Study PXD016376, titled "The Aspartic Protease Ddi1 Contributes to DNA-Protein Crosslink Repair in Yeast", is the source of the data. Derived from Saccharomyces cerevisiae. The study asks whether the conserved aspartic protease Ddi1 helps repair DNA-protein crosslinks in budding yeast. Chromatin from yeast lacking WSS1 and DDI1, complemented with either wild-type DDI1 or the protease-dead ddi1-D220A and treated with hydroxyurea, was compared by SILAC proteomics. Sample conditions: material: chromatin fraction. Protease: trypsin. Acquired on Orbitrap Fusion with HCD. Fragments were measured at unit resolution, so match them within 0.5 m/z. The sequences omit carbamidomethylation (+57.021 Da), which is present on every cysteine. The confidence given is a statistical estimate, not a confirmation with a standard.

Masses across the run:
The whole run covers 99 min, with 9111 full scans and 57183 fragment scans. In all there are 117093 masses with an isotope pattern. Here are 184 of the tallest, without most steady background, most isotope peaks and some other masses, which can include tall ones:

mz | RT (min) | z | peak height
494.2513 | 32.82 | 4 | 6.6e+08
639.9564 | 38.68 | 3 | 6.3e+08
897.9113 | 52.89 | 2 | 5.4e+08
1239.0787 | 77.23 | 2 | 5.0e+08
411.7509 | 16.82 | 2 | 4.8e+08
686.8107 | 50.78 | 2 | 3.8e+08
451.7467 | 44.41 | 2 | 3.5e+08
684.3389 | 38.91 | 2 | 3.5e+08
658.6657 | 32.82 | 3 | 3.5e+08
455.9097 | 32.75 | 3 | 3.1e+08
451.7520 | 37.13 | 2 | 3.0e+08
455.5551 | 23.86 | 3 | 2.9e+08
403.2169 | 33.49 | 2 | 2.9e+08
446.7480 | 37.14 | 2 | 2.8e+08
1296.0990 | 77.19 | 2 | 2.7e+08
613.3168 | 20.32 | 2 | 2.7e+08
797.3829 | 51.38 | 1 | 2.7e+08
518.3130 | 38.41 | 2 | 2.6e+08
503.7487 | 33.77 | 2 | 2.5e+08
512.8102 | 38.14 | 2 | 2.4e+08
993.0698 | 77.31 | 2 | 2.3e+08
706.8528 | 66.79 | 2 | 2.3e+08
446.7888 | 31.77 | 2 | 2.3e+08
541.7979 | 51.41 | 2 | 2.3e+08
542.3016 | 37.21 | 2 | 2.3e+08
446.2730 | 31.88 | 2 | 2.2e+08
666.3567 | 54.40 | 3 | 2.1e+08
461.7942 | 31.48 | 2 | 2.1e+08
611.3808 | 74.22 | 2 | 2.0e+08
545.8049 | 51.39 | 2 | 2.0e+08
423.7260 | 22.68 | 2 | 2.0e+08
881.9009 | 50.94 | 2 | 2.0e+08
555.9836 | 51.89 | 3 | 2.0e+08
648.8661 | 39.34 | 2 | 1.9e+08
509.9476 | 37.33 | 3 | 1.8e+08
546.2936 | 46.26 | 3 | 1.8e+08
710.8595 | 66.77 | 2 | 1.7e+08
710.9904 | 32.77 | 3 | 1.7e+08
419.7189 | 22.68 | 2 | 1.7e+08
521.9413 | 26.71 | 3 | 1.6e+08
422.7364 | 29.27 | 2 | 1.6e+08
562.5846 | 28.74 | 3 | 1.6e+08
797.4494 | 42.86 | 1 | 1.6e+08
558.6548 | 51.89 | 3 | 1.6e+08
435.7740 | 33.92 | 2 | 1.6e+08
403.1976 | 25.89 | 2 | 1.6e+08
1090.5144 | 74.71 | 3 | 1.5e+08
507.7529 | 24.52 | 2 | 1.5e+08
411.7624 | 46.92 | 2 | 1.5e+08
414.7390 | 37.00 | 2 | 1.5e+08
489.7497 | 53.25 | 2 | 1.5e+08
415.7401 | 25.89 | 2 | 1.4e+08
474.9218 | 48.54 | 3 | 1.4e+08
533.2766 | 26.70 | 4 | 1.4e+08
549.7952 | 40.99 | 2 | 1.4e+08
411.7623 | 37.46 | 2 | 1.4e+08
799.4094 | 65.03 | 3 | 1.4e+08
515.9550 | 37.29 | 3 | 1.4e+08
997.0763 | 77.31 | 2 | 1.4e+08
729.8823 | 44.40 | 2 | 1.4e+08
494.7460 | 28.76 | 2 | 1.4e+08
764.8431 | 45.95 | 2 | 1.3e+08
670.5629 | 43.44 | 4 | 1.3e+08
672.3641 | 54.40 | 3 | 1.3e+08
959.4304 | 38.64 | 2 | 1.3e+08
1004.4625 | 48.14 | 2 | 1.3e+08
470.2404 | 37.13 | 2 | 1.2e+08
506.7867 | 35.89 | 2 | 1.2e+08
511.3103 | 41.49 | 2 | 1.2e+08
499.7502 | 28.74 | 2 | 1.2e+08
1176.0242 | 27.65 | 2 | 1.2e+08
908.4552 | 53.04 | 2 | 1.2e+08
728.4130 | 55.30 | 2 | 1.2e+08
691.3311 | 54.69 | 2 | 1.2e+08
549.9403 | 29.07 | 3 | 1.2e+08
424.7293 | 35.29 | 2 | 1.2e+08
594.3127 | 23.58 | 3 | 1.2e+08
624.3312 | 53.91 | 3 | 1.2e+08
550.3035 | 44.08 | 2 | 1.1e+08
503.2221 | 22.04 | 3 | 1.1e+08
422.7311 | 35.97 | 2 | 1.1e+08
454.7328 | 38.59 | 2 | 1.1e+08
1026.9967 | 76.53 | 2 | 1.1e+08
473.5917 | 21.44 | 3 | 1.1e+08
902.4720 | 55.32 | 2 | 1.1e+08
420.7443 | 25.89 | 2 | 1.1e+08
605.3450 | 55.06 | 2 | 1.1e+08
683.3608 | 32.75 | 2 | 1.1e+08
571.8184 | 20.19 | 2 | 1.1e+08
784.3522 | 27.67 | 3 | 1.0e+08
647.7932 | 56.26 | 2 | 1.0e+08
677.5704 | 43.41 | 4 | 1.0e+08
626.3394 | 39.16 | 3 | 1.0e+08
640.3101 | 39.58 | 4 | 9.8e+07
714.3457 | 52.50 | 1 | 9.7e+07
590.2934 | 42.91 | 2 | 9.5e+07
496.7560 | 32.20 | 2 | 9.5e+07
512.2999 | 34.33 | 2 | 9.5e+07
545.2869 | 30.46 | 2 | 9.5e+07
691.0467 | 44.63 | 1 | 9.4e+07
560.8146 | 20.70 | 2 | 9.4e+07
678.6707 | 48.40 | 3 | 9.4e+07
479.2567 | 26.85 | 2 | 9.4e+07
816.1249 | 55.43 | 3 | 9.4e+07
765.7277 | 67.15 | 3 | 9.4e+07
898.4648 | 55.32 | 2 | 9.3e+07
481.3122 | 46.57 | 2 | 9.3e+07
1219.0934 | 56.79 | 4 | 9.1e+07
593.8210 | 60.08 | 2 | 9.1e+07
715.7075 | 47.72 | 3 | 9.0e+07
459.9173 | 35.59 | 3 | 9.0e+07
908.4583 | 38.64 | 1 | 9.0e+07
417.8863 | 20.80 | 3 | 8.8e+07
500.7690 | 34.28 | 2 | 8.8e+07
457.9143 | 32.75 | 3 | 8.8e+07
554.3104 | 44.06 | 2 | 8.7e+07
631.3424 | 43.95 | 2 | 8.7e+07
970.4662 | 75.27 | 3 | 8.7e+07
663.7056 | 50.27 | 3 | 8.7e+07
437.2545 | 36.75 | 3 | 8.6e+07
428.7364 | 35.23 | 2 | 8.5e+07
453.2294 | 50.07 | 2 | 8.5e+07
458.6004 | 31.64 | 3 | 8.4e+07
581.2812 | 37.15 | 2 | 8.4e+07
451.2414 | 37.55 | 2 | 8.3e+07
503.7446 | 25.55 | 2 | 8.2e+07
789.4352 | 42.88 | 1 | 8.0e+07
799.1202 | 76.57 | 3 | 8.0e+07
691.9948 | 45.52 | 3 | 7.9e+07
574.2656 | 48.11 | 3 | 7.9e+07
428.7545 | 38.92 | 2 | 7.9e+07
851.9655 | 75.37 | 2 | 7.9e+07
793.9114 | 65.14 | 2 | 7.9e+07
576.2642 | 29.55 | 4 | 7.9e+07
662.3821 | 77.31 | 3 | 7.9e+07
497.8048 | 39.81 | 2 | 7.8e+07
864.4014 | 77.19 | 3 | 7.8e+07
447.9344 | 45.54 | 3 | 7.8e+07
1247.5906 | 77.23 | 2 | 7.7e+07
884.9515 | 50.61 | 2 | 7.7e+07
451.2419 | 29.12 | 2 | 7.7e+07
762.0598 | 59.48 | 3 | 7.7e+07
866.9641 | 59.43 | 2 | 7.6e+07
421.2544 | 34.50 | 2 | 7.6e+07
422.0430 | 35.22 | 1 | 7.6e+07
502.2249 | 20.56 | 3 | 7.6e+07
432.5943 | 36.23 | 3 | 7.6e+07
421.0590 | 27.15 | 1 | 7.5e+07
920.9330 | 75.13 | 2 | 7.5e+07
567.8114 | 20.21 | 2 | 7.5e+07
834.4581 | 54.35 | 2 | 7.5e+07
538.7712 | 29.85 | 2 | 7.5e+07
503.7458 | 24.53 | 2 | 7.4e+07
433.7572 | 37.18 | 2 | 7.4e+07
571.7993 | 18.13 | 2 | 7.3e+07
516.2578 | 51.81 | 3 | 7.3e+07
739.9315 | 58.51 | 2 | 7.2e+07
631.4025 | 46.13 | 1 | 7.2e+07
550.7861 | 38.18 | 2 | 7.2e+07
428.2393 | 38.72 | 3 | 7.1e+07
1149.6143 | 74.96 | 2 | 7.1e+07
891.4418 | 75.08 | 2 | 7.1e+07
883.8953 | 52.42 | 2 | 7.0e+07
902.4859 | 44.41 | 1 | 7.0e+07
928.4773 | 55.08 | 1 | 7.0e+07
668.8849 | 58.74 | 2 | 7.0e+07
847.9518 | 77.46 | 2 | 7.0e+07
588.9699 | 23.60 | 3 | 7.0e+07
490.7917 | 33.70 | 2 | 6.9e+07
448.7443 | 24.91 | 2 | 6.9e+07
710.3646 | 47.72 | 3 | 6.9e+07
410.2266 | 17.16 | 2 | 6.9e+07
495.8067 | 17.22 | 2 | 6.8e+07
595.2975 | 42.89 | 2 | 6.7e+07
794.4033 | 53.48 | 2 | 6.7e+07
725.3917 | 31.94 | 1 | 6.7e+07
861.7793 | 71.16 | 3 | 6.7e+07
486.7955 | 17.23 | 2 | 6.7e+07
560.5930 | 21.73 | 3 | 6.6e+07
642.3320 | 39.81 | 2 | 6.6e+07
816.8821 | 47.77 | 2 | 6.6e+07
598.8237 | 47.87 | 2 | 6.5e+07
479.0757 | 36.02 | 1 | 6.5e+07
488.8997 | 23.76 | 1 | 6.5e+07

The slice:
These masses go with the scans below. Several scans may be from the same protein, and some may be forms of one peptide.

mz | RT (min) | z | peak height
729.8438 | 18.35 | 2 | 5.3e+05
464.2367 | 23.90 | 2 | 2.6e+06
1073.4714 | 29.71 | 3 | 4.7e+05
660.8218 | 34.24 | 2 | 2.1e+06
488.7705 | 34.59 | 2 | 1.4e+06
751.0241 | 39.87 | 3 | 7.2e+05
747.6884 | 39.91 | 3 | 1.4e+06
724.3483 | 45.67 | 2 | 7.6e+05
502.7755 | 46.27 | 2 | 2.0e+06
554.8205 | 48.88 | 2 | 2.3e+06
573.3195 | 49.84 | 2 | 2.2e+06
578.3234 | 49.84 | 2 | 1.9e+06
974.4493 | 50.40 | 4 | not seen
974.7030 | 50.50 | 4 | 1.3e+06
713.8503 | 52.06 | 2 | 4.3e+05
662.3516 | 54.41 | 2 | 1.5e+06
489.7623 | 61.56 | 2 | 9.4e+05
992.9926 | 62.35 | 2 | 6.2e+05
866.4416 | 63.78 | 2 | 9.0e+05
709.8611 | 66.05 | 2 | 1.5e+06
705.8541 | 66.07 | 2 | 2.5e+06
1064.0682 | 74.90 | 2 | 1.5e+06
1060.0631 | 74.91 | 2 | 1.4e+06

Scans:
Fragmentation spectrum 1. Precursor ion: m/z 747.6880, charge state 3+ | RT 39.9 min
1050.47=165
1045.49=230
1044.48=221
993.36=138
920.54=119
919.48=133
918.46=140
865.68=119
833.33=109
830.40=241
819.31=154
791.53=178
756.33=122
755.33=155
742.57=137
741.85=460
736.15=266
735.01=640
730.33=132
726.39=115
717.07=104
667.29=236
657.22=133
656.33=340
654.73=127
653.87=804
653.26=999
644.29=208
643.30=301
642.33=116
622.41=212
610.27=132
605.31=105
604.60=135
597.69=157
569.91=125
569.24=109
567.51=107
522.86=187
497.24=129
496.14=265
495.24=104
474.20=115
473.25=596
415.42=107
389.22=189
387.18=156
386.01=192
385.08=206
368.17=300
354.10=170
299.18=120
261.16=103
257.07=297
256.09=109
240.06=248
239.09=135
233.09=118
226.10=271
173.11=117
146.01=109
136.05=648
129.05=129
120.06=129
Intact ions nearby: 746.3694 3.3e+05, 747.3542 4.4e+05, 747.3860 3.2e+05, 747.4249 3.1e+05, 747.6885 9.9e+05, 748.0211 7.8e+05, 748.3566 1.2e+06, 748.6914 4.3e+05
Leading candidate: QQQQFLYPASGYYGHPSNR, 99%
From: Transcriptional regulatory protein SIN3 (SIN3, P22579)
Interpreted peaks: 120.06 [Imm-F] | 136.05 [Imm-Y] | 239.09 [b_2-H2O] | 240.06 [b_2-NH3] | 257.07 [b_2] | 368.17 [b_3-NH3] | 385.08 [b_3] | 473.25 [y_4] | 474.20 [y_4 iso1] | 495.24 [b_4-H2O] | 496.14 [b_4-NH3] | 569.24 [y_10²⁺] | 610.27 [y_5] | 643.30 [b_5-NH3] | 653.26 [y_12²⁺] | 667.29 [y_6] | 735.01 [y_13²⁺] | 741.85 [precursor-H2O³⁺] | 755.33 [b_6-H2O] | 791.53 [y_14²⁺] | 830.40 [y_7] | 918.46 [b_7-H2O] | 993.36 [y_8] | 1050.47 [y_9]

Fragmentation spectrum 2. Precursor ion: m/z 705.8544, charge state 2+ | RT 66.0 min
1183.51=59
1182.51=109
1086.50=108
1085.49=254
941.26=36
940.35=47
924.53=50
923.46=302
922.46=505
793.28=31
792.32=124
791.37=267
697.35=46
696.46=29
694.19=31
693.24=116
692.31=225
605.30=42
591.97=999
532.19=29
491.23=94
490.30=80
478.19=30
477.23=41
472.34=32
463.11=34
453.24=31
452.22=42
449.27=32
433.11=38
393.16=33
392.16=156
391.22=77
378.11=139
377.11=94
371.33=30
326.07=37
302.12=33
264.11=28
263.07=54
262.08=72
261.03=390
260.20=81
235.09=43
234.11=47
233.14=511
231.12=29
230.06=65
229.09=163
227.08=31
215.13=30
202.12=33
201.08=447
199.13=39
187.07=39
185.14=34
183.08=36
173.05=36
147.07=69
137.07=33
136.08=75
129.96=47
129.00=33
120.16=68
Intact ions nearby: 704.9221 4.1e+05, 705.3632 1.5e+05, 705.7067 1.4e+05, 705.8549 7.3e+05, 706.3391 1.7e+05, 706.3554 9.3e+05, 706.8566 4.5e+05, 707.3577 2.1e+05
Leading candidate: DIPYMVSDVMLK, 99%
From: Damage-control phosphatase YMR027W (YMR027W, Q04371)
Interpreted peaks: 129.00 [y_1-H2O] | 129.96 [y_1-NH3] | 136.08 [Imm-Y] | 147.07 [y_1] | 201.08 [a_2] | 229.09 [b_2] | 260.20 [y_2] | 326.07 [b_3] | 391.22 [y_3] | 472.34 [y_4-H2O] | 490.30 [y_4] | 591.97 [y_10²⁺] | 605.30 [y_5] | 692.31 [y_6] | 693.24 [y_6 iso1] | 791.37 [y_7] | 792.32 [y_7 iso1] | 922.46 [y_8] | 923.46 [y_8 iso1] | 1085.49 [y_9] | 1086.50 [y_9 iso1] | 1182.51 [y_10] | 1183.51 [y_10 iso1]

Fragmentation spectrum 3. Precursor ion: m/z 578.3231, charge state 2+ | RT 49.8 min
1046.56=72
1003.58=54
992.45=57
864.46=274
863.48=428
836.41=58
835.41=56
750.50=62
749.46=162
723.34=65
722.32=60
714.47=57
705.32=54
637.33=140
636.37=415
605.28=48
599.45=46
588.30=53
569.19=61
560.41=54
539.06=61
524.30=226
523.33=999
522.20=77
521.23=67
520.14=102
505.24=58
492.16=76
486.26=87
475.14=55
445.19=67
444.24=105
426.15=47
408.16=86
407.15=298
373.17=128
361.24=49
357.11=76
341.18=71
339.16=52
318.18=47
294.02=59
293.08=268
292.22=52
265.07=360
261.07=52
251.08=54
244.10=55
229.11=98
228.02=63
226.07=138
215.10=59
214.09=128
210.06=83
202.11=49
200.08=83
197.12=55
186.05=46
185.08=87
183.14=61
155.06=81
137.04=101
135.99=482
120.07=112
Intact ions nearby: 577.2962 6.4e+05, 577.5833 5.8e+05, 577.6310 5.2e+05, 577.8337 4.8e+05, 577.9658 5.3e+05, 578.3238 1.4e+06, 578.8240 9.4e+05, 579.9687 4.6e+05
Leading candidate: YENLLPQLR[Label:13C(6)15N(4)], 99%
From: Damage-control phosphatase YMR027W (YMR027W, Q04371)
Interpreted peaks: 185.08 [y_1] | 265.07 [a_2] | 293.08 [b_2] | 407.15 [b_3] | 408.16 [b_3 iso1] | 426.15 [y_3] | 505.24 [y_4-H2O] | 520.14 [b_4] | 523.33 [y_4] | 524.30 [y_4 iso1] | 605.28 [a_5] | 636.37 [y_5] | 637.33 [y_5 iso1] | 749.46 [y_6] | 750.50 [y_6 iso1] | 863.48 [y_7] | 864.46 [y_7 iso1] | 992.45 [y_8]

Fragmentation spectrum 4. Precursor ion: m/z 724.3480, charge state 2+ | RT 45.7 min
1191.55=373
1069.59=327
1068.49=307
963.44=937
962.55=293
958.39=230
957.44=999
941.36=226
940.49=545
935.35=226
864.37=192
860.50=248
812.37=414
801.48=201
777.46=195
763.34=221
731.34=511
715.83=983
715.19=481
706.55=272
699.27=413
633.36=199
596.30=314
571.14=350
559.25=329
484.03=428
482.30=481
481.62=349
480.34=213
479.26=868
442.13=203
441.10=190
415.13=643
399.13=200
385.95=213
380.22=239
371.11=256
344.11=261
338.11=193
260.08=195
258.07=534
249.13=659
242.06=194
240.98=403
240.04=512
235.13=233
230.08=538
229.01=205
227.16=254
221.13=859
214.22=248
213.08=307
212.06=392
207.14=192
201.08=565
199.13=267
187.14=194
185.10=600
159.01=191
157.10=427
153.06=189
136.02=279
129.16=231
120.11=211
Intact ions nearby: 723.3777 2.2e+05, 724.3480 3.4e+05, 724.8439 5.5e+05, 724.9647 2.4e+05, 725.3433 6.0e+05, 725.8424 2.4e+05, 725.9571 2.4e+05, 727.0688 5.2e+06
Leading candidate: TFMQQLQEAGER[Label:13C(6)15N(4)], 99%
From: Very-long-chain 3-oxoacyl-CoA reductase (IFA38, P38286) (or a close relative)
Interpreted peaks: 120.11 [Imm-F] | 185.10 [y_1] | 221.13 [a_2] | 249.13 [b_2] | 371.11 [y_3] | 380.22 [b_3] | 442.13 [y_4] | 571.14 [y_5] | 699.27 [y_6] | 715.19 [precursor-H2O²⁺] | 731.34 [b_6-H2O] | 812.37 [y_7] | 940.49 [y_8] | 941.36 [y_8 iso1] | 1068.49 [y_9]

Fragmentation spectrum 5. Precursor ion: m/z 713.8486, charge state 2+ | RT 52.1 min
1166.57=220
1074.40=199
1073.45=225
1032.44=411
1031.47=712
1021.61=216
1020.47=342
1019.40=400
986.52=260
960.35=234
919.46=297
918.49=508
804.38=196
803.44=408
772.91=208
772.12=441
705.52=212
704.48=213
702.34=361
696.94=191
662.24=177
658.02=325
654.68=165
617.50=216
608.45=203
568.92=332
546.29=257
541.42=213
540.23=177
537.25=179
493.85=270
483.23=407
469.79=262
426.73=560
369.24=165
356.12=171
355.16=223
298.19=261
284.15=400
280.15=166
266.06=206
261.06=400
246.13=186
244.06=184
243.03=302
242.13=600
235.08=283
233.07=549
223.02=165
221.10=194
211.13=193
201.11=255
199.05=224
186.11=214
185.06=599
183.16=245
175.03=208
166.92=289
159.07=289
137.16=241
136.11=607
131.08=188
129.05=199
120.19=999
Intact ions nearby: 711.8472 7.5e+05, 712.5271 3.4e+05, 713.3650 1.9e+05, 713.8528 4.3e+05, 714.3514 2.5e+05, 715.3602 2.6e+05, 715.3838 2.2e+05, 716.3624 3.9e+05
Leading candidate: EMFTDTGVYVVR[Label:13C(6)15N(4)], 99%
From: Altered inheritance rate of mitochondria protein 25 (AIM25, P47140)
Interpreted peaks: 120.19 [Imm-F] | 136.11 [Imm-Y] | 185.06 [y_1] | 233.07 [a_2] | 261.06 [b_2] | 266.06 [y_2-H2O] | 284.15 [y_2] | 546.29 [y_4] | 702.34 [y_6] | 803.44 [y_7] | 804.38 [y_7 iso1] | 918.49 [y_8] | 919.46 [y_8 iso1] | 1019.40 [y_9] | 1166.57 [y_10]

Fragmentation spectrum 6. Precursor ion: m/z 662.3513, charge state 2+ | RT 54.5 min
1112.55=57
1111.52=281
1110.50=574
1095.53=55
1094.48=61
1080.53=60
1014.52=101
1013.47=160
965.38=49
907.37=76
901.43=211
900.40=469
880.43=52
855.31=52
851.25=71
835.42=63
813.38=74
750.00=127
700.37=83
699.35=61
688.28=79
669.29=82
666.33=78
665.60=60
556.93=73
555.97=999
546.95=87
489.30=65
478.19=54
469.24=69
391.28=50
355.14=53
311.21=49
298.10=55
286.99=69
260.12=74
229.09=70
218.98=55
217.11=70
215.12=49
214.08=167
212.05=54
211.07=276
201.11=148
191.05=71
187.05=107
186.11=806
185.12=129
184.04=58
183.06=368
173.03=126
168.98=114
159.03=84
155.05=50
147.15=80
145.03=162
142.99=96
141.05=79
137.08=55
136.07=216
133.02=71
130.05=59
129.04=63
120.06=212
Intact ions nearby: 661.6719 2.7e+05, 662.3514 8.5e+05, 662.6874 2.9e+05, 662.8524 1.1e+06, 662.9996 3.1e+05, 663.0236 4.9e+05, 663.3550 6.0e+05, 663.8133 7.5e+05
Leading candidate: NVPLSFNEYLK, 99%
From: Damage-control phosphatase YMR027W (YMR027W, Q04371)
Interpreted peaks: 120.06 [Imm-F] | 129.04 [y_1-H2O] | 136.07 [Imm-Y] | 147.15 [y_1] | 186.11 [a_2] | 214.08 [b_2] | 260.12 [y_2] | 311.21 [b_3] | 546.95 [y_9-H2O²⁺] | 555.97 [y_9²⁺] | 666.33 [y_5] | 813.38 [y_6] | 900.40 [y_7] | 901.43 [b_8] | 1013.47 [y_8] | 1014.52 [y_8 iso1] | 1110.50 [y_9] | 1111.52 [y_9 iso1]

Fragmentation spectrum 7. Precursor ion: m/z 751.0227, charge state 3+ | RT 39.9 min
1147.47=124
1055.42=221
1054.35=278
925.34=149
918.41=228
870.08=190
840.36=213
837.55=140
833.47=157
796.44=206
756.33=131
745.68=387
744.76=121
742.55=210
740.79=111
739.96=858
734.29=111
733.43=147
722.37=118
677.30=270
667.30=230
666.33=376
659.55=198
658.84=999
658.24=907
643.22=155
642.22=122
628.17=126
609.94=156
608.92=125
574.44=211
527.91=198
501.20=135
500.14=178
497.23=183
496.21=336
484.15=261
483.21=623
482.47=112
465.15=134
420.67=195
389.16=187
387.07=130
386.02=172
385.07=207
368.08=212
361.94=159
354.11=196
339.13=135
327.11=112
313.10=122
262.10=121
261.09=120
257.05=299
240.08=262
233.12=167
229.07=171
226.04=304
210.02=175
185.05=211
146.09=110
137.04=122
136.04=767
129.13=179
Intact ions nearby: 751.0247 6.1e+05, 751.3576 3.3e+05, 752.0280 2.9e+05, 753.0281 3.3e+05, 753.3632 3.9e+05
Relative to scan 1, this peptide measures about 10.00 Da heavier. Recurring here: scan 1's b_2 and b_3. Moved by the same mass, divided by the ion's charge: that scan's y_4 to 483.21, y_6 to 677.30, y_7 to 840.36, y_10²⁺ to 574.44, y_12²⁺ to 658.24.
Leading candidate: QQQQFLYPASGYYGHPSNR[Label:13C(6)15N(4)], 99%
From: Transcriptional regulatory protein SIN3 (SIN3, P22579)
Interpreted peaks: 136.04 [Imm-Y] | 185.05 [y_1] | 229.07 [a_2] | 240.08 [b_2-NH3] | 257.05 [b_2] | 339.13 [y_6²⁺] | 368.08 [b_3-NH3 or y_3-H2O] | 385.07 [b_3] | 420.67 [y_7²⁺] | 465.15 [y_4-H2O] | 483.21 [y_4] | 484.15 [y_4 iso1] | 496.21 [b_4-NH3] | 574.44 [y_10²⁺] | 609.94 [y_11²⁺] | 642.22 [b_5-H2O] | 643.22 [b_5-NH3] | 658.24 [y_12²⁺] | 677.30 [y_6] | 739.96 [y_13²⁺] | 756.33 [b_6-NH3] | 796.44 [y_14²⁺] | 840.36 [y_7] | 870.08 [y_15²⁺] | 918.41 [b_7-H2O] | 1147.47 [y_10]

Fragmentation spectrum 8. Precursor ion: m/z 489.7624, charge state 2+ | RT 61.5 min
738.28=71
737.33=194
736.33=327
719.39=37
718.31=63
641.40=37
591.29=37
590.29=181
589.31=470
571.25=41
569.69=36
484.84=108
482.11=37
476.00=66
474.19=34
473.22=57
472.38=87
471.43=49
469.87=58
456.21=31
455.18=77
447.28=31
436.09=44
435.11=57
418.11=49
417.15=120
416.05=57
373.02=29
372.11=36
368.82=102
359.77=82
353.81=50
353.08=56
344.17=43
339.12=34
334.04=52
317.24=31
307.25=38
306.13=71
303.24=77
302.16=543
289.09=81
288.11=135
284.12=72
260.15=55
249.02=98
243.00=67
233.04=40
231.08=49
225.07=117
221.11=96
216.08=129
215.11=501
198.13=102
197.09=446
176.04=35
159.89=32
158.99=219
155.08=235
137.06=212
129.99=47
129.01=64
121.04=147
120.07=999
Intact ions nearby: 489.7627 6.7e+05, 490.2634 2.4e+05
Leading candidate: ELFTWFK[Label:13C(6)15N(2)], 98%
From: Transcriptional regulatory protein SIN3 (SIN3, P22579)
Interpreted peaks: 120.07 [Imm-F] | 137.06 [y_1-H2O] | 155.08 [y_1] | 158.99 [Imm-W] | 215.11 [a_2] | 225.07 [b_2-H2O] | 243.00 [b_2] | 284.12 [y_2-H2O] | 302.16 [y_2] | 359.77 [y_5-H2O²⁺] | 368.82 [y_5²⁺] | 372.11 [b_3-H2O] | 571.25 [y_4-H2O] | 589.31 [y_4] | 590.29 [y_4 iso1] | 718.31 [y_5-H2O] | 736.33 [y_5] | 737.33 [y_5 iso1]

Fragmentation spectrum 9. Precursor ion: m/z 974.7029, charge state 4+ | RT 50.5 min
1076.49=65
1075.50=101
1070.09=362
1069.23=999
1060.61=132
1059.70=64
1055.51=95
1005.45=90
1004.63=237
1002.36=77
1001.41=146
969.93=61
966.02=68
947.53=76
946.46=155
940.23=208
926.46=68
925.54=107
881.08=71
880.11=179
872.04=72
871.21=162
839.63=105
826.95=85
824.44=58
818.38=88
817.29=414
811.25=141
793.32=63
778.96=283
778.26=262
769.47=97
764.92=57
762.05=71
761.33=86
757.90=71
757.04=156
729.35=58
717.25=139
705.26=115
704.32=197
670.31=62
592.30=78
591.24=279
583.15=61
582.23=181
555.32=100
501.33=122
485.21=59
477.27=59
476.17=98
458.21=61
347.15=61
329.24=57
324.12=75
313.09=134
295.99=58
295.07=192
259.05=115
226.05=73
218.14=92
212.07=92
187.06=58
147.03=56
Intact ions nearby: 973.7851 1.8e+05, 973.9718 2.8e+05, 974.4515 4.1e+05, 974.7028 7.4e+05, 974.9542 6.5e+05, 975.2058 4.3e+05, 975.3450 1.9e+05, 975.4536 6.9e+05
Leading candidate: RSNDEDGKVPQLSEPPEEEPNTIEEEELIDEEAK selected as M+1, 98%
From: Transcriptional regulatory protein SIN3 (SIN3, P22579)
Interpreted peaks: 147.03 [y_1] | 218.14 [y_2] | 226.05 [b_2-H2O] | 329.24 [y_3-H2O] | 347.15 [y_3] | 458.21 [y_4-H2O] | 476.17 [y_4] | 501.33 [b_9²⁺] | 591.24 [y_5] | 592.30 [y_5 iso1] | 704.32 [y_6] | 705.26 [y_6 iso1] | 717.25 [b_6] | 778.26 [b_14²⁺] | 817.29 [y_7 or b_22³⁺] | 826.95 [b_15²⁺] | 880.11 [y_15²⁺] | 940.23 [b_17²⁺] | 946.46 [y_8] | 947.53 [y_8 iso1] | 969.93 [precursor-H2O⁴⁺] | 1001.41 [b_9] | 1002.36 [b_9 iso1] | 1004.63 [b_18²⁺] | 1069.23 [b_19²⁺] | 1075.50 [y_9] | 1076.49 [y_9 iso1]

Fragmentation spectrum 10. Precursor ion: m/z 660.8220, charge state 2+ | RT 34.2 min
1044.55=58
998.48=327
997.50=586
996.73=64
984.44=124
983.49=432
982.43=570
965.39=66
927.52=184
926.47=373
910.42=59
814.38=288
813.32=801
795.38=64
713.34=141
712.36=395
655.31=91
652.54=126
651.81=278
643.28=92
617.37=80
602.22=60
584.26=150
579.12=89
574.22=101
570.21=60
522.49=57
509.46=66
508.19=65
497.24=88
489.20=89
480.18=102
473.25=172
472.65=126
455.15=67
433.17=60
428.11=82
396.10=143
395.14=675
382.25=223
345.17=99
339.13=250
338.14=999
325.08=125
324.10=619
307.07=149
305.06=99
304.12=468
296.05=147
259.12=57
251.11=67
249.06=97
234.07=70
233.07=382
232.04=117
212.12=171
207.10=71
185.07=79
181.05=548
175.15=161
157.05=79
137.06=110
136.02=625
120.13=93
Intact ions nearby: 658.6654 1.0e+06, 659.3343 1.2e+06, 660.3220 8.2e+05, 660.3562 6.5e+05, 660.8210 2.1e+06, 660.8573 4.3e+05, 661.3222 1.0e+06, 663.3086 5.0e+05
Leading candidate: YCAITGASDGIGK[Label:13C(6)15N(2)], 99%
From: Very-long-chain 3-oxoacyl-CoA reductase (IFA38, P38286)
Interpreted peaks: 212.12 [y_2] | 296.05 [a_2] | 307.07 [b_2-NH3 or y_3-H2O] | 324.10 [b_2] | 382.25 [y_4] | 395.14 [b_3] | 396.10 [b_3 iso1] | 480.18 [a_4 or y_5-NH3] | 497.24 [y_5] | 508.19 [b_4] | 570.21 [y_12-H2O²⁺] | 584.26 [y_6] | 651.81 [precursor-H2O²⁺] | 655.31 [y_7] | 712.36 [y_8] | 713.34 [y_8 iso1] | 795.38 [y_9-H2O] | 813.32 [y_9] | 814.38 [y_9 iso1] | 926.47 [y_10] | 927.52 [y_10 iso1] | 997.50 [y_11] | 998.48 [y_11 iso1]

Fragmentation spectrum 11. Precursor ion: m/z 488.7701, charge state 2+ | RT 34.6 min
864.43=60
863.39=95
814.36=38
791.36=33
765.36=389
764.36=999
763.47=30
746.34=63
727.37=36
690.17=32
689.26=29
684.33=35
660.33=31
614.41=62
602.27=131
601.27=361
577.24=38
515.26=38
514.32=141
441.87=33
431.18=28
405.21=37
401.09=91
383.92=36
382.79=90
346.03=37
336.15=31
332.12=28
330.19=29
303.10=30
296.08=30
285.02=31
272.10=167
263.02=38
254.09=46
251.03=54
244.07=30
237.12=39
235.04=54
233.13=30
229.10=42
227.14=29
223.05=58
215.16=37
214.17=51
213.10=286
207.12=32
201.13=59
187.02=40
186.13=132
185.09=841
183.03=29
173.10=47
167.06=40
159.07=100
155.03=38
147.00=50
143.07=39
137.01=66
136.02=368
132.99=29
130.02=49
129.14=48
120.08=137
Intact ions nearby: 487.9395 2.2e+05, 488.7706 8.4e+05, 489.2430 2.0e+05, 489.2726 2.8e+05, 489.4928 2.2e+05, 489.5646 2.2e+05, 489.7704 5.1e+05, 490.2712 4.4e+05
Leading candidate: LVYSIESR[Label:13C(6)15N(4)], 99%
From: Mitochondrial oxaloacetate transport protein (OAC1, P32332)
Interpreted peaks: 136.02 [Imm-Y] | 167.06 [y_1-H2O] | 185.09 [y_1 or a_2] | 213.10 [b_2] | 254.09 [y_2-H2O] | 272.10 [y_2] | 382.79 [y_6²⁺] | 401.09 [y_3] | 514.32 [y_4] | 515.26 [y_4 iso1] | 601.27 [y_5] | 602.27 [y_5 iso1] | 746.34 [y_6-H2O] | 764.36 [y_6] | 765.36 [y_6 iso1] | 863.39 [y_7] | 864.43 [y_7 iso1]

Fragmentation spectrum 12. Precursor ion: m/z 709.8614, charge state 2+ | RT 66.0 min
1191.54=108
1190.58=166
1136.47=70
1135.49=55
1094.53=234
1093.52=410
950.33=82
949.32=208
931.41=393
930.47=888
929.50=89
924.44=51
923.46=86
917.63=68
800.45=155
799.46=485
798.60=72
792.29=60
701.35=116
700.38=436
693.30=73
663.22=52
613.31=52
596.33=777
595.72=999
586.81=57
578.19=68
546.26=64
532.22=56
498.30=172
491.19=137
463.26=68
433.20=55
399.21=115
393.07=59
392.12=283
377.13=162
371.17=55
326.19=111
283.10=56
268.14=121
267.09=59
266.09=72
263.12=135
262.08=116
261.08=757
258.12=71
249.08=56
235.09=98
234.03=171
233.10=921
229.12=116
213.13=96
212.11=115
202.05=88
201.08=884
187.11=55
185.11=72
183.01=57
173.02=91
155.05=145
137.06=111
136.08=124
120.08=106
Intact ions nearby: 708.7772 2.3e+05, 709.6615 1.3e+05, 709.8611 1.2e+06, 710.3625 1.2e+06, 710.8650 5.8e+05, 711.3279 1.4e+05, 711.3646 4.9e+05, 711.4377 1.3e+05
Relative to scan 2, this peptide measures about 8.01 Da heavier. Shared peaks include that scan's b_2 and b_3. Shifted by that mass: that scan's y_1 to 155.05, y_2 to 268.14, y_3 to 399.21, y_4 to 498.30, y_5 to 613.31.
Leading candidate: DIPYMVSDVMLK[Label:13C(6)15N(2)], 99%
From: Damage-control phosphatase YMR027W (YMR027W, Q04371)
Interpreted peaks: 136.08 [Imm-Y] | 155.05 [y_1] | 201.08 [a_2] | 212.11 [b_2-NH3] | 229.12 [b_2] | 268.14 [y_2] | 326.19 [b_3] | 399.21 [y_3] | 498.30 [y_4] | 586.81 [y_10-H2O²⁺] | 595.72 [y_10²⁺] | 613.31 [y_5] | 700.38 [y_6] | 799.46 [y_7] | 800.45 [y_7 iso1] | 930.47 [y_8] | 931.41 [y_8 iso1] | 1093.52 [y_9] | 1094.53 [y_9 iso1] | 1190.58 [y_10] | 1191.54 [y_10 iso1]

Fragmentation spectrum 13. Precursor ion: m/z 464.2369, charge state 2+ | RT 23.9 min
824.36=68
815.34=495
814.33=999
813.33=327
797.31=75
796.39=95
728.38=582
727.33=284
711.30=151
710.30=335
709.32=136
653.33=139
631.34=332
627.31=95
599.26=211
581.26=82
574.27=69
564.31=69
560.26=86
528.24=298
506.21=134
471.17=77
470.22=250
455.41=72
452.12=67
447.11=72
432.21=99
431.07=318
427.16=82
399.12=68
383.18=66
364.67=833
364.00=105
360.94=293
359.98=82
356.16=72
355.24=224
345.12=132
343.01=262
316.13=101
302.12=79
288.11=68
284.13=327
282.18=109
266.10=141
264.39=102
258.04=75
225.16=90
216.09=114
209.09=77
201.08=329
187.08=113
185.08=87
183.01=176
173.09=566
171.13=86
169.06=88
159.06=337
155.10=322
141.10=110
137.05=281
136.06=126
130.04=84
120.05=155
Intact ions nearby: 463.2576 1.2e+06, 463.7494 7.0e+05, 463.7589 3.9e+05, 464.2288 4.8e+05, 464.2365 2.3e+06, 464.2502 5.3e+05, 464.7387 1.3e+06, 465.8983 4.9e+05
Leading candidate: LSQEWEK[Label:13C(6)15N(2)], 99%
From: Damage-control phosphatase YMR027W (YMR027W, Q04371)
Interpreted peaks: 137.05 [y_1-H2O] | 155.10 [y_1] | 159.06 [Imm-W] | 173.09 [a_2] | 183.01 [b_2-H2O] | 201.08 [b_2] | 266.10 [y_2-H2O] | 284.13 [y_2] | 364.67 [y_5²⁺] | 452.12 [y_3-H2O] | 455.41 [precursor-H2O²⁺] | 470.22 [y_3] | 471.17 [y_3 iso1] | 581.26 [y_4-H2O] | 599.26 [y_4] | 627.31 [b_5-NH3] | 709.32 [y_5-H2O] | 727.33 [y_5] | 796.39 [y_6-H2O] | 814.33 [y_6] | 815.34 [y_6 iso1]

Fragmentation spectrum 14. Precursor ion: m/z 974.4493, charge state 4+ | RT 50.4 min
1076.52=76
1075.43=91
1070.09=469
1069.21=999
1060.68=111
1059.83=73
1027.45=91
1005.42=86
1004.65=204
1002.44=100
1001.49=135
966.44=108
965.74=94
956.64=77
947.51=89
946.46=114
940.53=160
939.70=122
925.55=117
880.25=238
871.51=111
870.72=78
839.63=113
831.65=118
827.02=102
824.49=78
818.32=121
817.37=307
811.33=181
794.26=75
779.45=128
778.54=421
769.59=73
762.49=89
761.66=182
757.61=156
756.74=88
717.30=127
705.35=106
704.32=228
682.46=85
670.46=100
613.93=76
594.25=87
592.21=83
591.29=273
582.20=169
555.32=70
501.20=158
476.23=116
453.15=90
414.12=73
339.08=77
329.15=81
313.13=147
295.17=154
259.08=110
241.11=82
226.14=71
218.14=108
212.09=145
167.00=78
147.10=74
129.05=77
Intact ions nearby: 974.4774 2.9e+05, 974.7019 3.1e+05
Leading candidate: RSNDEDGKVPQLSEPPEEEPNTIEEEELIDEEAK, 99%
From: Transcriptional regulatory protein SIN3 (SIN3, P22579)
Interpreted peaks: 147.10 [y_1] | 218.14 [y_2] | 226.14 [b_2-H2O] | 329.15 [y_3-H2O] | 476.23 [y_4] | 501.20 [b_9²⁺] | 591.29 [y_5] | 592.21 [y_5 iso1] | 613.93 [b_11²⁺] | 670.46 [b_12²⁺] | 704.32 [y_6] | 705.35 [y_6 iso1] | 717.30 [b_6] | 778.54 [b_14²⁺] | 817.37 [y_7] | 818.32 [y_7 iso1] | 827.02 [b_15²⁺] | 946.46 [y_8] | 1001.49 [b_9] | 1002.44 [b_9 iso1] | 1004.65 [b_18²⁺] | 1069.21 [b_19²⁺] | 1075.43 [y_9] | 1076.52 [y_9 iso1]

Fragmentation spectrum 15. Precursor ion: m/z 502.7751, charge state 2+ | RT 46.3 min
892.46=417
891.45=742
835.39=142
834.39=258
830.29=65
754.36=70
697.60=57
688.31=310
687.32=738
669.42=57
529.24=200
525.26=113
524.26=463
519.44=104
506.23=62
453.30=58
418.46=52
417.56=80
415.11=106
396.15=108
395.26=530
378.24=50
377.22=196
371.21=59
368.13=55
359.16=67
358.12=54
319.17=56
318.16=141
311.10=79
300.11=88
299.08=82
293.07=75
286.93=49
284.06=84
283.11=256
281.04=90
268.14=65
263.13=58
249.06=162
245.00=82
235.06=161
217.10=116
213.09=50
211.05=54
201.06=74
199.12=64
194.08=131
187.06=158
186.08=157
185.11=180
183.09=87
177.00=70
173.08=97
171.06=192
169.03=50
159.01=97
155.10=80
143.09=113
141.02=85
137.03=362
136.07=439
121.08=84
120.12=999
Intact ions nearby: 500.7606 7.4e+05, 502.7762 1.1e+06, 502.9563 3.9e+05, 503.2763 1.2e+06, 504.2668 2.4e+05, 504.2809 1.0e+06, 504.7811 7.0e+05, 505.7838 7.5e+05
Leading candidate: LGFYEPIR[Label:13C(6)15N(4)], 99%
From: Mitochondrial oxaloacetate transport protein (OAC1, P32332)
Interpreted peaks: 120.12 [Imm-F] | 136.07 [Imm-Y] | 143.09 [a_2] | 171.06 [b_2] | 185.11 [y_1] | 300.11 [b_3-H2O] | 318.16 [b_3] | 377.22 [y_3-H2O] | 395.26 [y_3] | 396.15 [y_3 iso1] | 453.30 [a_4] | 506.23 [y_4-H2O] | 524.26 [y_4] | 525.26 [y_4 iso1] | 669.42 [y_5-H2O] | 687.32 [y_5] | 688.31 [y_5 iso1] | 834.39 [y_6] | 835.39 [y_6 iso1] | 891.45 [y_7] | 892.46 [y_7 iso1]

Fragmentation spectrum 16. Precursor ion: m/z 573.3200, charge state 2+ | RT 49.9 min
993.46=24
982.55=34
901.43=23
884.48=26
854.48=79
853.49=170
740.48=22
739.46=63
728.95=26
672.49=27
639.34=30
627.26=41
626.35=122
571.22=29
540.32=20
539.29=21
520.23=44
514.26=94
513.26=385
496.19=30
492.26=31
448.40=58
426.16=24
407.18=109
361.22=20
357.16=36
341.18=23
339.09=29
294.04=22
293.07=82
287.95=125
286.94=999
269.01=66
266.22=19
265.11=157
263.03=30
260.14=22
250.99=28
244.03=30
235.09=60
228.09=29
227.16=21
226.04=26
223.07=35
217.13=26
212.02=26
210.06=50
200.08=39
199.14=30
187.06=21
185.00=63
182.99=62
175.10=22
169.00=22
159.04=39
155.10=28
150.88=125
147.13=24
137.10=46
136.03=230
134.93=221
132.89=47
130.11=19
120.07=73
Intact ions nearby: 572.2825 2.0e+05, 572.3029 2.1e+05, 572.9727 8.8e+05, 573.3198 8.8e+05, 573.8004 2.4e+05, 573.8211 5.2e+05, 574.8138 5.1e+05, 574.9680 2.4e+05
Relative to scan 3, the neutral mass is about 10.01 Da lighter. Recurring here: that scan's b_2, b_3 and b_4. Shifted by that mass: scan 3's y_1 to 175.10, y_4 to 513.26, y_5 to 626.35, y_6 to 739.46, y_7 to 853.49.
Leading candidate: YENLLPQLR, 99%
From: Damage-control phosphatase YMR027W (YMR027W, Q04371)
Interpreted peaks: 175.10 [y_1] | 265.11 [a_2] | 293.07 [b_2] | 407.18 [b_3] | 513.26 [y_4] | 514.26 [y_4 iso1] | 520.23 [b_4] | 626.35 [y_5] | 627.26 [y_5 iso1] | 739.46 [y_6] | 740.48 [y_6 iso1] | 853.49 [y_7] | 854.48 [y_7 iso1] | 982.55 [y_8]

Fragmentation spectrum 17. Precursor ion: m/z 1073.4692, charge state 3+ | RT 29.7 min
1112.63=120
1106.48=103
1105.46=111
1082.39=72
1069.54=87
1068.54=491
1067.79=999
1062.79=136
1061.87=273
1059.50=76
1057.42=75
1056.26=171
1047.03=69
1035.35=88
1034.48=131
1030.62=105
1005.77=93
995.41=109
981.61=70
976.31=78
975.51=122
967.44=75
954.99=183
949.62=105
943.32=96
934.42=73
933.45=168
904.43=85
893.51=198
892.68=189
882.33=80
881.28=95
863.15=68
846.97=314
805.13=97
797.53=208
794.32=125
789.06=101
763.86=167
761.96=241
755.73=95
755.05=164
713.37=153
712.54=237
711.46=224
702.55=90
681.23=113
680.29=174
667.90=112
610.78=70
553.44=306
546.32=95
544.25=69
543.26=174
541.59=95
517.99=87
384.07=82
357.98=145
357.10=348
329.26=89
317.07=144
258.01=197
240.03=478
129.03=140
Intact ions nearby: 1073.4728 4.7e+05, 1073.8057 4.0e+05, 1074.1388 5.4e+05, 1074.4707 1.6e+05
Leading candidate: [Acetyl]-SQVWHNSNSQSNDVATSNDATGSNERNEK, 99%
From: Transcriptional regulatory protein SIN3 (SIN3, P22579)
Interpreted peaks: 240.03 [b_2-H2O] | 258.01 [b_2] | 357.10 [b_3] | 543.26 [b_4] | 544.25 [b_4 iso1] | 546.32 [y_4] | 553.44 [y_10²⁺] | 610.78 [y_11²⁺] | 667.90 [y_12²⁺] | 680.29 [b_5] | 711.46 [y_13²⁺] | 761.96 [y_14²⁺] | 763.86 [b_13²⁺] | 794.32 [b_6] | 797.53 [y_15²⁺] | 846.97 [y_16²⁺] | 881.28 [b_7] | 904.43 [y_17²⁺] | 933.45 [y_8] | 934.42 [y_8 iso1] | 954.99 [y_26³⁺] | 967.44 [a_8] | 995.41 [b_8] | 1030.62 [y_28³⁺] | 1034.48 [y_9] | 1035.35 [y_9 iso1] | 1067.79 [precursor-H2O³⁺] | 1082.39 [b_9] | 1105.46 [y_10] | 1112.63 [y_21²⁺]

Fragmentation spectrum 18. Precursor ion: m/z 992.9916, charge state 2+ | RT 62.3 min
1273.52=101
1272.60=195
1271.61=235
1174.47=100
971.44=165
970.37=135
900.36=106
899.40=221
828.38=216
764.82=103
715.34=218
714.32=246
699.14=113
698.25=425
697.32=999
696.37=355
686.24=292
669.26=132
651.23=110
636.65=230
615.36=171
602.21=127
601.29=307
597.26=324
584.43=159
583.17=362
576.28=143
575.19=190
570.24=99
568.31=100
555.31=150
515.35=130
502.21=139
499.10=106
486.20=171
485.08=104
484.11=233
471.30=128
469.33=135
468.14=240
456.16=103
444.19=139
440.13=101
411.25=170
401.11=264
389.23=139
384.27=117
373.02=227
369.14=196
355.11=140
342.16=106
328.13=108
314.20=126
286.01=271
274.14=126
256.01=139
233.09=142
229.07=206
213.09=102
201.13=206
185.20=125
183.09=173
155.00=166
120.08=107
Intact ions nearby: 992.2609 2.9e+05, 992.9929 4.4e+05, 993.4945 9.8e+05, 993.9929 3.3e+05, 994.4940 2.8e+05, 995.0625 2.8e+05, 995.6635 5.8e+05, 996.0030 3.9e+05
Leading candidate: IDLGDTVPGFAAMPESAASK[Label:13C(6)15N(2)], 99%
From: Ceramide synthase LAG1 (LAG1, P38703)
Interpreted peaks: 120.08 [Imm-F] | 155.00 [y_1] | 201.13 [a_2] | 229.07 [b_2] | 314.20 [a_3] | 342.16 [b_3] | 384.27 [y_4] | 471.30 [y_5] | 486.20 [a_5] | 583.17 [y_6-NH3] | 597.26 [b_6-H2O] | 615.36 [b_6] | 686.24 [a_7 or y_14²⁺] | 696.37 [b_7-H2O] | 697.32 [y_7] | 698.25 [y_7 iso1] | 714.32 [b_7] | 828.38 [y_8] | 899.40 [y_9] | 900.36 [y_9 iso1] | 970.37 [y_10] | 1174.47 [y_12] | 1271.61 [y_13] | 1272.60 [y_13 iso1]

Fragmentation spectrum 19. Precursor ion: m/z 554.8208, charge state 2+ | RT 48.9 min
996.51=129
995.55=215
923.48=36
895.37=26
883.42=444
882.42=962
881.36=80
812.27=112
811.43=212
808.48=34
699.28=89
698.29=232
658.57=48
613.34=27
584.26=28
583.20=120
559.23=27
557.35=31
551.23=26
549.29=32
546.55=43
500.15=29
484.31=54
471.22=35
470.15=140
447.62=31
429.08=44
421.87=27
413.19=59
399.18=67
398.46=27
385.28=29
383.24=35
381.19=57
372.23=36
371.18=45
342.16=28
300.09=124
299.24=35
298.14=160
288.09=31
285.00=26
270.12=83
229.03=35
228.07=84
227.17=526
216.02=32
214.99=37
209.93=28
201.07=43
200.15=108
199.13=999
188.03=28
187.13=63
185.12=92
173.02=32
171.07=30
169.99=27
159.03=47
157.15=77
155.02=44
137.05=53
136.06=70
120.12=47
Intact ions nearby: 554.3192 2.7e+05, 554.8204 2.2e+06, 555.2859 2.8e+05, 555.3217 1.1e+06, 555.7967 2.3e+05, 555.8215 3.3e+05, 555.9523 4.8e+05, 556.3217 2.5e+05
Leading candidate: ILAIDIAEDK[Label:13C(6)15N(2)], 99%
From: Very-long-chain 3-oxoacyl-CoA reductase (IFA38, P38286) (or a close relative)
Interpreted peaks: 155.02 [y_1] | 199.13 [a_2] | 227.17 [b_2] | 270.12 [y_2] | 298.14 [b_3] | 381.19 [y_3-H2O] | 383.24 [a_4] | 399.18 [y_3] | 470.15 [y_4] | 471.22 [y_4 iso1] | 583.20 [y_5] | 584.26 [y_5 iso1] | 698.29 [y_6] | 699.28 [y_6 iso1] | 811.43 [y_7] | 812.27 [y_7 iso1] | 882.42 [y_8] | 883.42 [y_8 iso1] | 995.55 [y_9] | 996.51 [y_9 iso1]

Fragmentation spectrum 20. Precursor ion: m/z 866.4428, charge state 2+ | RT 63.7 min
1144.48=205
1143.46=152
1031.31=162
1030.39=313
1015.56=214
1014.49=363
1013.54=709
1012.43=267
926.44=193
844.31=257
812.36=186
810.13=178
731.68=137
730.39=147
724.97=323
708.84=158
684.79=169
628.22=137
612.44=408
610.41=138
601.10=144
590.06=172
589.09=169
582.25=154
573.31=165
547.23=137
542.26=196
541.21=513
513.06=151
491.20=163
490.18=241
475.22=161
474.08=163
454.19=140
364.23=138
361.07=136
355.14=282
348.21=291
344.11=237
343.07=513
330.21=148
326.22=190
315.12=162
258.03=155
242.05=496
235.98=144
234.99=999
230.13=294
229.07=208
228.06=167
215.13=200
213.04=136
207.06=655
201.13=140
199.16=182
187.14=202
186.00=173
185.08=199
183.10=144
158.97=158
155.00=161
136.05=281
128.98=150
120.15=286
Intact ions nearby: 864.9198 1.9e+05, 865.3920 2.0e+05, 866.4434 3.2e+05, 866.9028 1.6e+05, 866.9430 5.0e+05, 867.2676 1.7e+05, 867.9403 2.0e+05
Leading candidate: SFLQGWSNSLAGELSK[Label:13C(6)15N(2)], 99%
From: Very-long-chain 3-oxoacyl-CoA reductase (IFA38, P38286)
Interpreted peaks: 120.15 [Imm-F] | 155.00 [y_1] | 158.97 [Imm-W] | 207.06 [a_2] | 234.99 [b_2] | 242.05 [y_2] | 330.21 [b_3-H2O] | 348.21 [b_3] | 355.14 [y_3] | 541.21 [y_5] | 542.26 [y_5 iso1] | 612.44 [y_6] | 812.36 [y_8] | 926.44 [y_9] | 1013.54 [y_10] | 1014.49 [y_10 iso1]

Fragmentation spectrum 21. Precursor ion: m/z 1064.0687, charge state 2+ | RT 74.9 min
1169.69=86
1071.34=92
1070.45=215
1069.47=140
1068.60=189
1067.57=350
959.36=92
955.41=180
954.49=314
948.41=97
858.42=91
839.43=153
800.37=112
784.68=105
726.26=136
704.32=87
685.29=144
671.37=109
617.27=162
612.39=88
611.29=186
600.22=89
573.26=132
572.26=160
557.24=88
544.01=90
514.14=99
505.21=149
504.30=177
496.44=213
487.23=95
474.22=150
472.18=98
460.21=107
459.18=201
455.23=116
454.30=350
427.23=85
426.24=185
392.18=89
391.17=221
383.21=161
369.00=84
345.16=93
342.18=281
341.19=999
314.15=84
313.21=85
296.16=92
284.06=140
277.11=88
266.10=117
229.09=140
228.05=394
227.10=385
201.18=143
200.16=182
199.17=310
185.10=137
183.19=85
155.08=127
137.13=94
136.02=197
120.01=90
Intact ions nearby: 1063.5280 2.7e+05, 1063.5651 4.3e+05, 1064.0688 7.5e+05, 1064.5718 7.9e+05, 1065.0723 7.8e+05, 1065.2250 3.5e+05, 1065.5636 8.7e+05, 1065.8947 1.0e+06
Leading candidate: ILNLYSQDILDLDDLVEK[Label:13C(6)15N(2)], 99%
From: Transcriptional regulatory protein SIN3 (SIN3, P22579)
Interpreted peaks: 136.02 [Imm-Y] | 155.08 [y_1] | 199.17 [a_2] | 227.10 [b_2] | 266.10 [y_2-H2O] | 284.06 [y_2] | 313.21 [a_3] | 341.19 [b_3] | 383.21 [y_3] | 426.24 [a_4] | 454.30 [b_4] | 455.23 [b_4 iso1] | 496.44 [y_4] | 600.22 [b_5-NH3] | 611.29 [y_5] | 612.39 [y_5 iso1] | 617.27 [b_5] | 704.32 [b_6] | 726.26 [y_6] | 839.43 [y_7] | 954.49 [y_8] | 955.41 [y_8 iso1] | 1067.57 [y_9] | 1068.60 [y_9 iso1]

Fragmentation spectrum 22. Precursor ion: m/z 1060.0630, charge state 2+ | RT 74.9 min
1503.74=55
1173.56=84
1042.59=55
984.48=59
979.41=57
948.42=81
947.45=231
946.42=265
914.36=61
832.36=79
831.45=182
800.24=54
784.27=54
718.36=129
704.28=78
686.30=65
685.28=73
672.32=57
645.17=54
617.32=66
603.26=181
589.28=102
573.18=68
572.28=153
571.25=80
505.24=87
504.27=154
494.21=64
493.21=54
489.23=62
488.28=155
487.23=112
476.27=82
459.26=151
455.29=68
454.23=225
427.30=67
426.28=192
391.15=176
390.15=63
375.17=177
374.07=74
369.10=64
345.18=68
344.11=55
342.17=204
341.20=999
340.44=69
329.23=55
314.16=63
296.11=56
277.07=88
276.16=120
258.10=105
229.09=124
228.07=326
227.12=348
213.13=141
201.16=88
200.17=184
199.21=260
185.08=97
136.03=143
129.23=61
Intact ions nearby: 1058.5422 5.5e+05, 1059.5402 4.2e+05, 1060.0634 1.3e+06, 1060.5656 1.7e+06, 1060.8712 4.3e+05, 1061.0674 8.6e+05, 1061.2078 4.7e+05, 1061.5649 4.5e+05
Against scan 21, this peptide measures about 8.01 Da lighter. Recurring here: that scan's b_2, b_3, b_4, b_5 and b_6. Moved by the same mass: scan 21's y_2 to 276.16, y_3 to 375.17, y_4 to 488.28, y_5 to 603.26, y_6 to 718.36.
Leading candidate: ILNLYSQDILDLDDLVEK, 99%
From: Transcriptional regulatory protein SIN3 (SIN3, P22579)
Interpreted peaks: 136.03 [Imm-Y] | 199.21 [a_2] | 227.12 [b_2] | 258.10 [y_2-H2O] | 276.16 [y_2] | 341.20 [b_3] | 375.17 [y_3] | 426.28 [a_4] | 454.23 [b_4] | 455.29 [b_4 iso1] | 488.28 [y_4] | 489.23 [y_4 iso1] | 589.28 [a_5] | 603.26 [y_5] | 617.32 [b_5] | 704.28 [b_6] | 718.36 [y_6] | 831.45 [y_7] | 946.42 [y_8] | 947.45 [b_8] | 948.42 [b_8 iso1] | 1173.56 [b_10]

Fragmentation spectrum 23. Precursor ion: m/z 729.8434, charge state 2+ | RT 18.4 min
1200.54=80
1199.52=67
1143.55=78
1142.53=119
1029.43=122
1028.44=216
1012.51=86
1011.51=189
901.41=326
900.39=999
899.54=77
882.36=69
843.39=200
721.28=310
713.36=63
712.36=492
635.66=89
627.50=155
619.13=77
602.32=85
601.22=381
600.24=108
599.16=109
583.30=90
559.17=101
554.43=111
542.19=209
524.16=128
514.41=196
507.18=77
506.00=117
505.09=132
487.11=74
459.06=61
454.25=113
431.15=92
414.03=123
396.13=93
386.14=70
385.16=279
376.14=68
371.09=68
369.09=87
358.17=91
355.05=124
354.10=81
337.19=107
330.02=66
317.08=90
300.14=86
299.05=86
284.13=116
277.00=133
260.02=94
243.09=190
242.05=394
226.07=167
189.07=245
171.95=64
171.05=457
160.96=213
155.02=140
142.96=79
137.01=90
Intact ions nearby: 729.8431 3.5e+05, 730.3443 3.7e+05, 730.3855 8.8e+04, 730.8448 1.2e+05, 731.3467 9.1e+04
Leading candidate: TSAGNQGIESETEK[Label:13C(6)15N(2)], 99%
From: Transcriptional regulatory protein SIN3 (SIN3, P22579)
Interpreted peaks: 137.01 [y_1-H2O] | 155.02 [y_1] | 160.96 [a_2] | 171.05 [b_2-H2O] | 189.07 [b_2] | 242.05 [b_3-H2O] | 260.02 [b_3] | 284.13 [y_2] | 299.05 [b_4-H2O] | 317.08 [b_4] | 385.16 [y_3] | 386.14 [y_3 iso1] | 414.03 [b_5-NH3] | 431.15 [b_5] | 542.19 [b_6-NH3] | 559.17 [b_6] | 583.30 [y_5-H2O] | 599.16 [b_7-NH3] | 601.22 [y_5] | 602.32 [y_5 iso1] | 635.66 [y_12²⁺] | 712.36 [b_8-NH3 or y_6-H2O] | 721.28 [precursor-H2O²⁺] | 843.39 [y_7] | 882.36 [y_8-H2O] | 900.39 [y_8] | 901.41 [y_8 iso1] | 1028.44 [y_9] | 1029.43 [y_9 iso1] | 1142.53 [y_10] | 1143.55 [y_10 iso1] | 1199.52 [y_11]

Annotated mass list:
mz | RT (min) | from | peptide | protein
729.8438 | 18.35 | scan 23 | TSAGNQGIESETEK[Label:13C(6)15N(2)] | SIN3
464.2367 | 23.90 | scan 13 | LSQEWEK[Label:13C(6)15N(2)] | YMR027W
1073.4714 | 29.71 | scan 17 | [Acetyl]-SQVWHNSNSQSNDVATSNDATGSNERNEK | SIN3
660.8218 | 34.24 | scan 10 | YCAITGASDGIGK[Label:13C(6)15N(2)] | IFA38
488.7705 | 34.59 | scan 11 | LVYSIESR[Label:13C(6)15N(4)] | OAC1
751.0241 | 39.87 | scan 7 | QQQQFLYPASGYYGHPSNR[Label:13C(6)15N(4)] | SIN3
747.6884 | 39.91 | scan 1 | QQQQFLYPASGYYGHPSNR | SIN3
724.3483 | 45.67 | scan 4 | TFMQQLQEAGER[Label:13C(6)15N(4)] | IFA38 (or a close relative)
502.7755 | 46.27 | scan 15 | LGFYEPIR[Label:13C(6)15N(4)] | OAC1
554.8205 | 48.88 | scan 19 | ILAIDIAEDK[Label:13C(6)15N(2)] | IFA38 (or a close relative)
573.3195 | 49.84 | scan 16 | YENLLPQLR | YMR027W
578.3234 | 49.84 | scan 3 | YENLLPQLR[Label:13C(6)15N(4)] | YMR027W
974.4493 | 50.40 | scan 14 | RSNDEDGKVPQLSEPPEEEPNTIEEEELIDEEAK | SIN3
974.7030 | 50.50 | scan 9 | RSNDEDGKVPQLSEPPEEEPNTIEEEELIDEEAK selected as M+1 | SIN3
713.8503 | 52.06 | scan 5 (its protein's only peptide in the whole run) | EMFTDTGVYVVR[Label:13C(6)15N(4)] | AIM25 (rests on one peptide)
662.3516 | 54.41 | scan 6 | NVPLSFNEYLK | YMR027W
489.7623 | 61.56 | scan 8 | ELFTWFK[Label:13C(6)15N(2)] | SIN3
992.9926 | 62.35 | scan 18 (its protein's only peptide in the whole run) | IDLGDTVPGFAAMPESAASK[Label:13C(6)15N(2)] | LAG1 (rests on one peptide)
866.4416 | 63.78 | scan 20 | SFLQGWSNSLAGELSK[Label:13C(6)15N(2)] | IFA38
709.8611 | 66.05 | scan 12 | DIPYMVSDVMLK[Label:13C(6)15N(2)] | YMR027W
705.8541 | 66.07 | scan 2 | DIPYMVSDVMLK | YMR027W
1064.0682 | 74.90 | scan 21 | ILNLYSQDILDLDDLVEK[Label:13C(6)15N(2)] | SIN3
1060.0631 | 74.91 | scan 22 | ILNLYSQDILDLDDLVEK | SIN3

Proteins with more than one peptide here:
- Scans 1, 7, 8, 9, 14, 17, 21, 22 and 23: 6 peptides of Transcriptional regulatory protein SIN3 (SIN3, P22579). These scans cover residues 2-30, 516-534, 688-705, 715-721, 1079-1112 and 1474-1487 of its 1536 residues.
- Scans 2, 3, 6, 12, 13 and 16: 4 peptides of Damage-control phosphatase YMR027W (YMR027W, Q04371). These scans cover residues 84-94, 155-163, 285-296 and 438-444 of its 470 residues.
- Scans 4, 10, 19 and 20: 4 peptides of Very-long-chain 3-oxoacyl-CoA reductase (IFA38, P38286). These scans cover residues 2-13, 64-76, 116-125 and 228-243 of its 347 residues. 2 of the peptides could also come from a close relative.
- Scans 11 and 15: 2 peptides of Mitochondrial oxaloacetate transport protein (OAC1, P32332). These scans cover residues 102-109 and 312-319 of its 324 residues.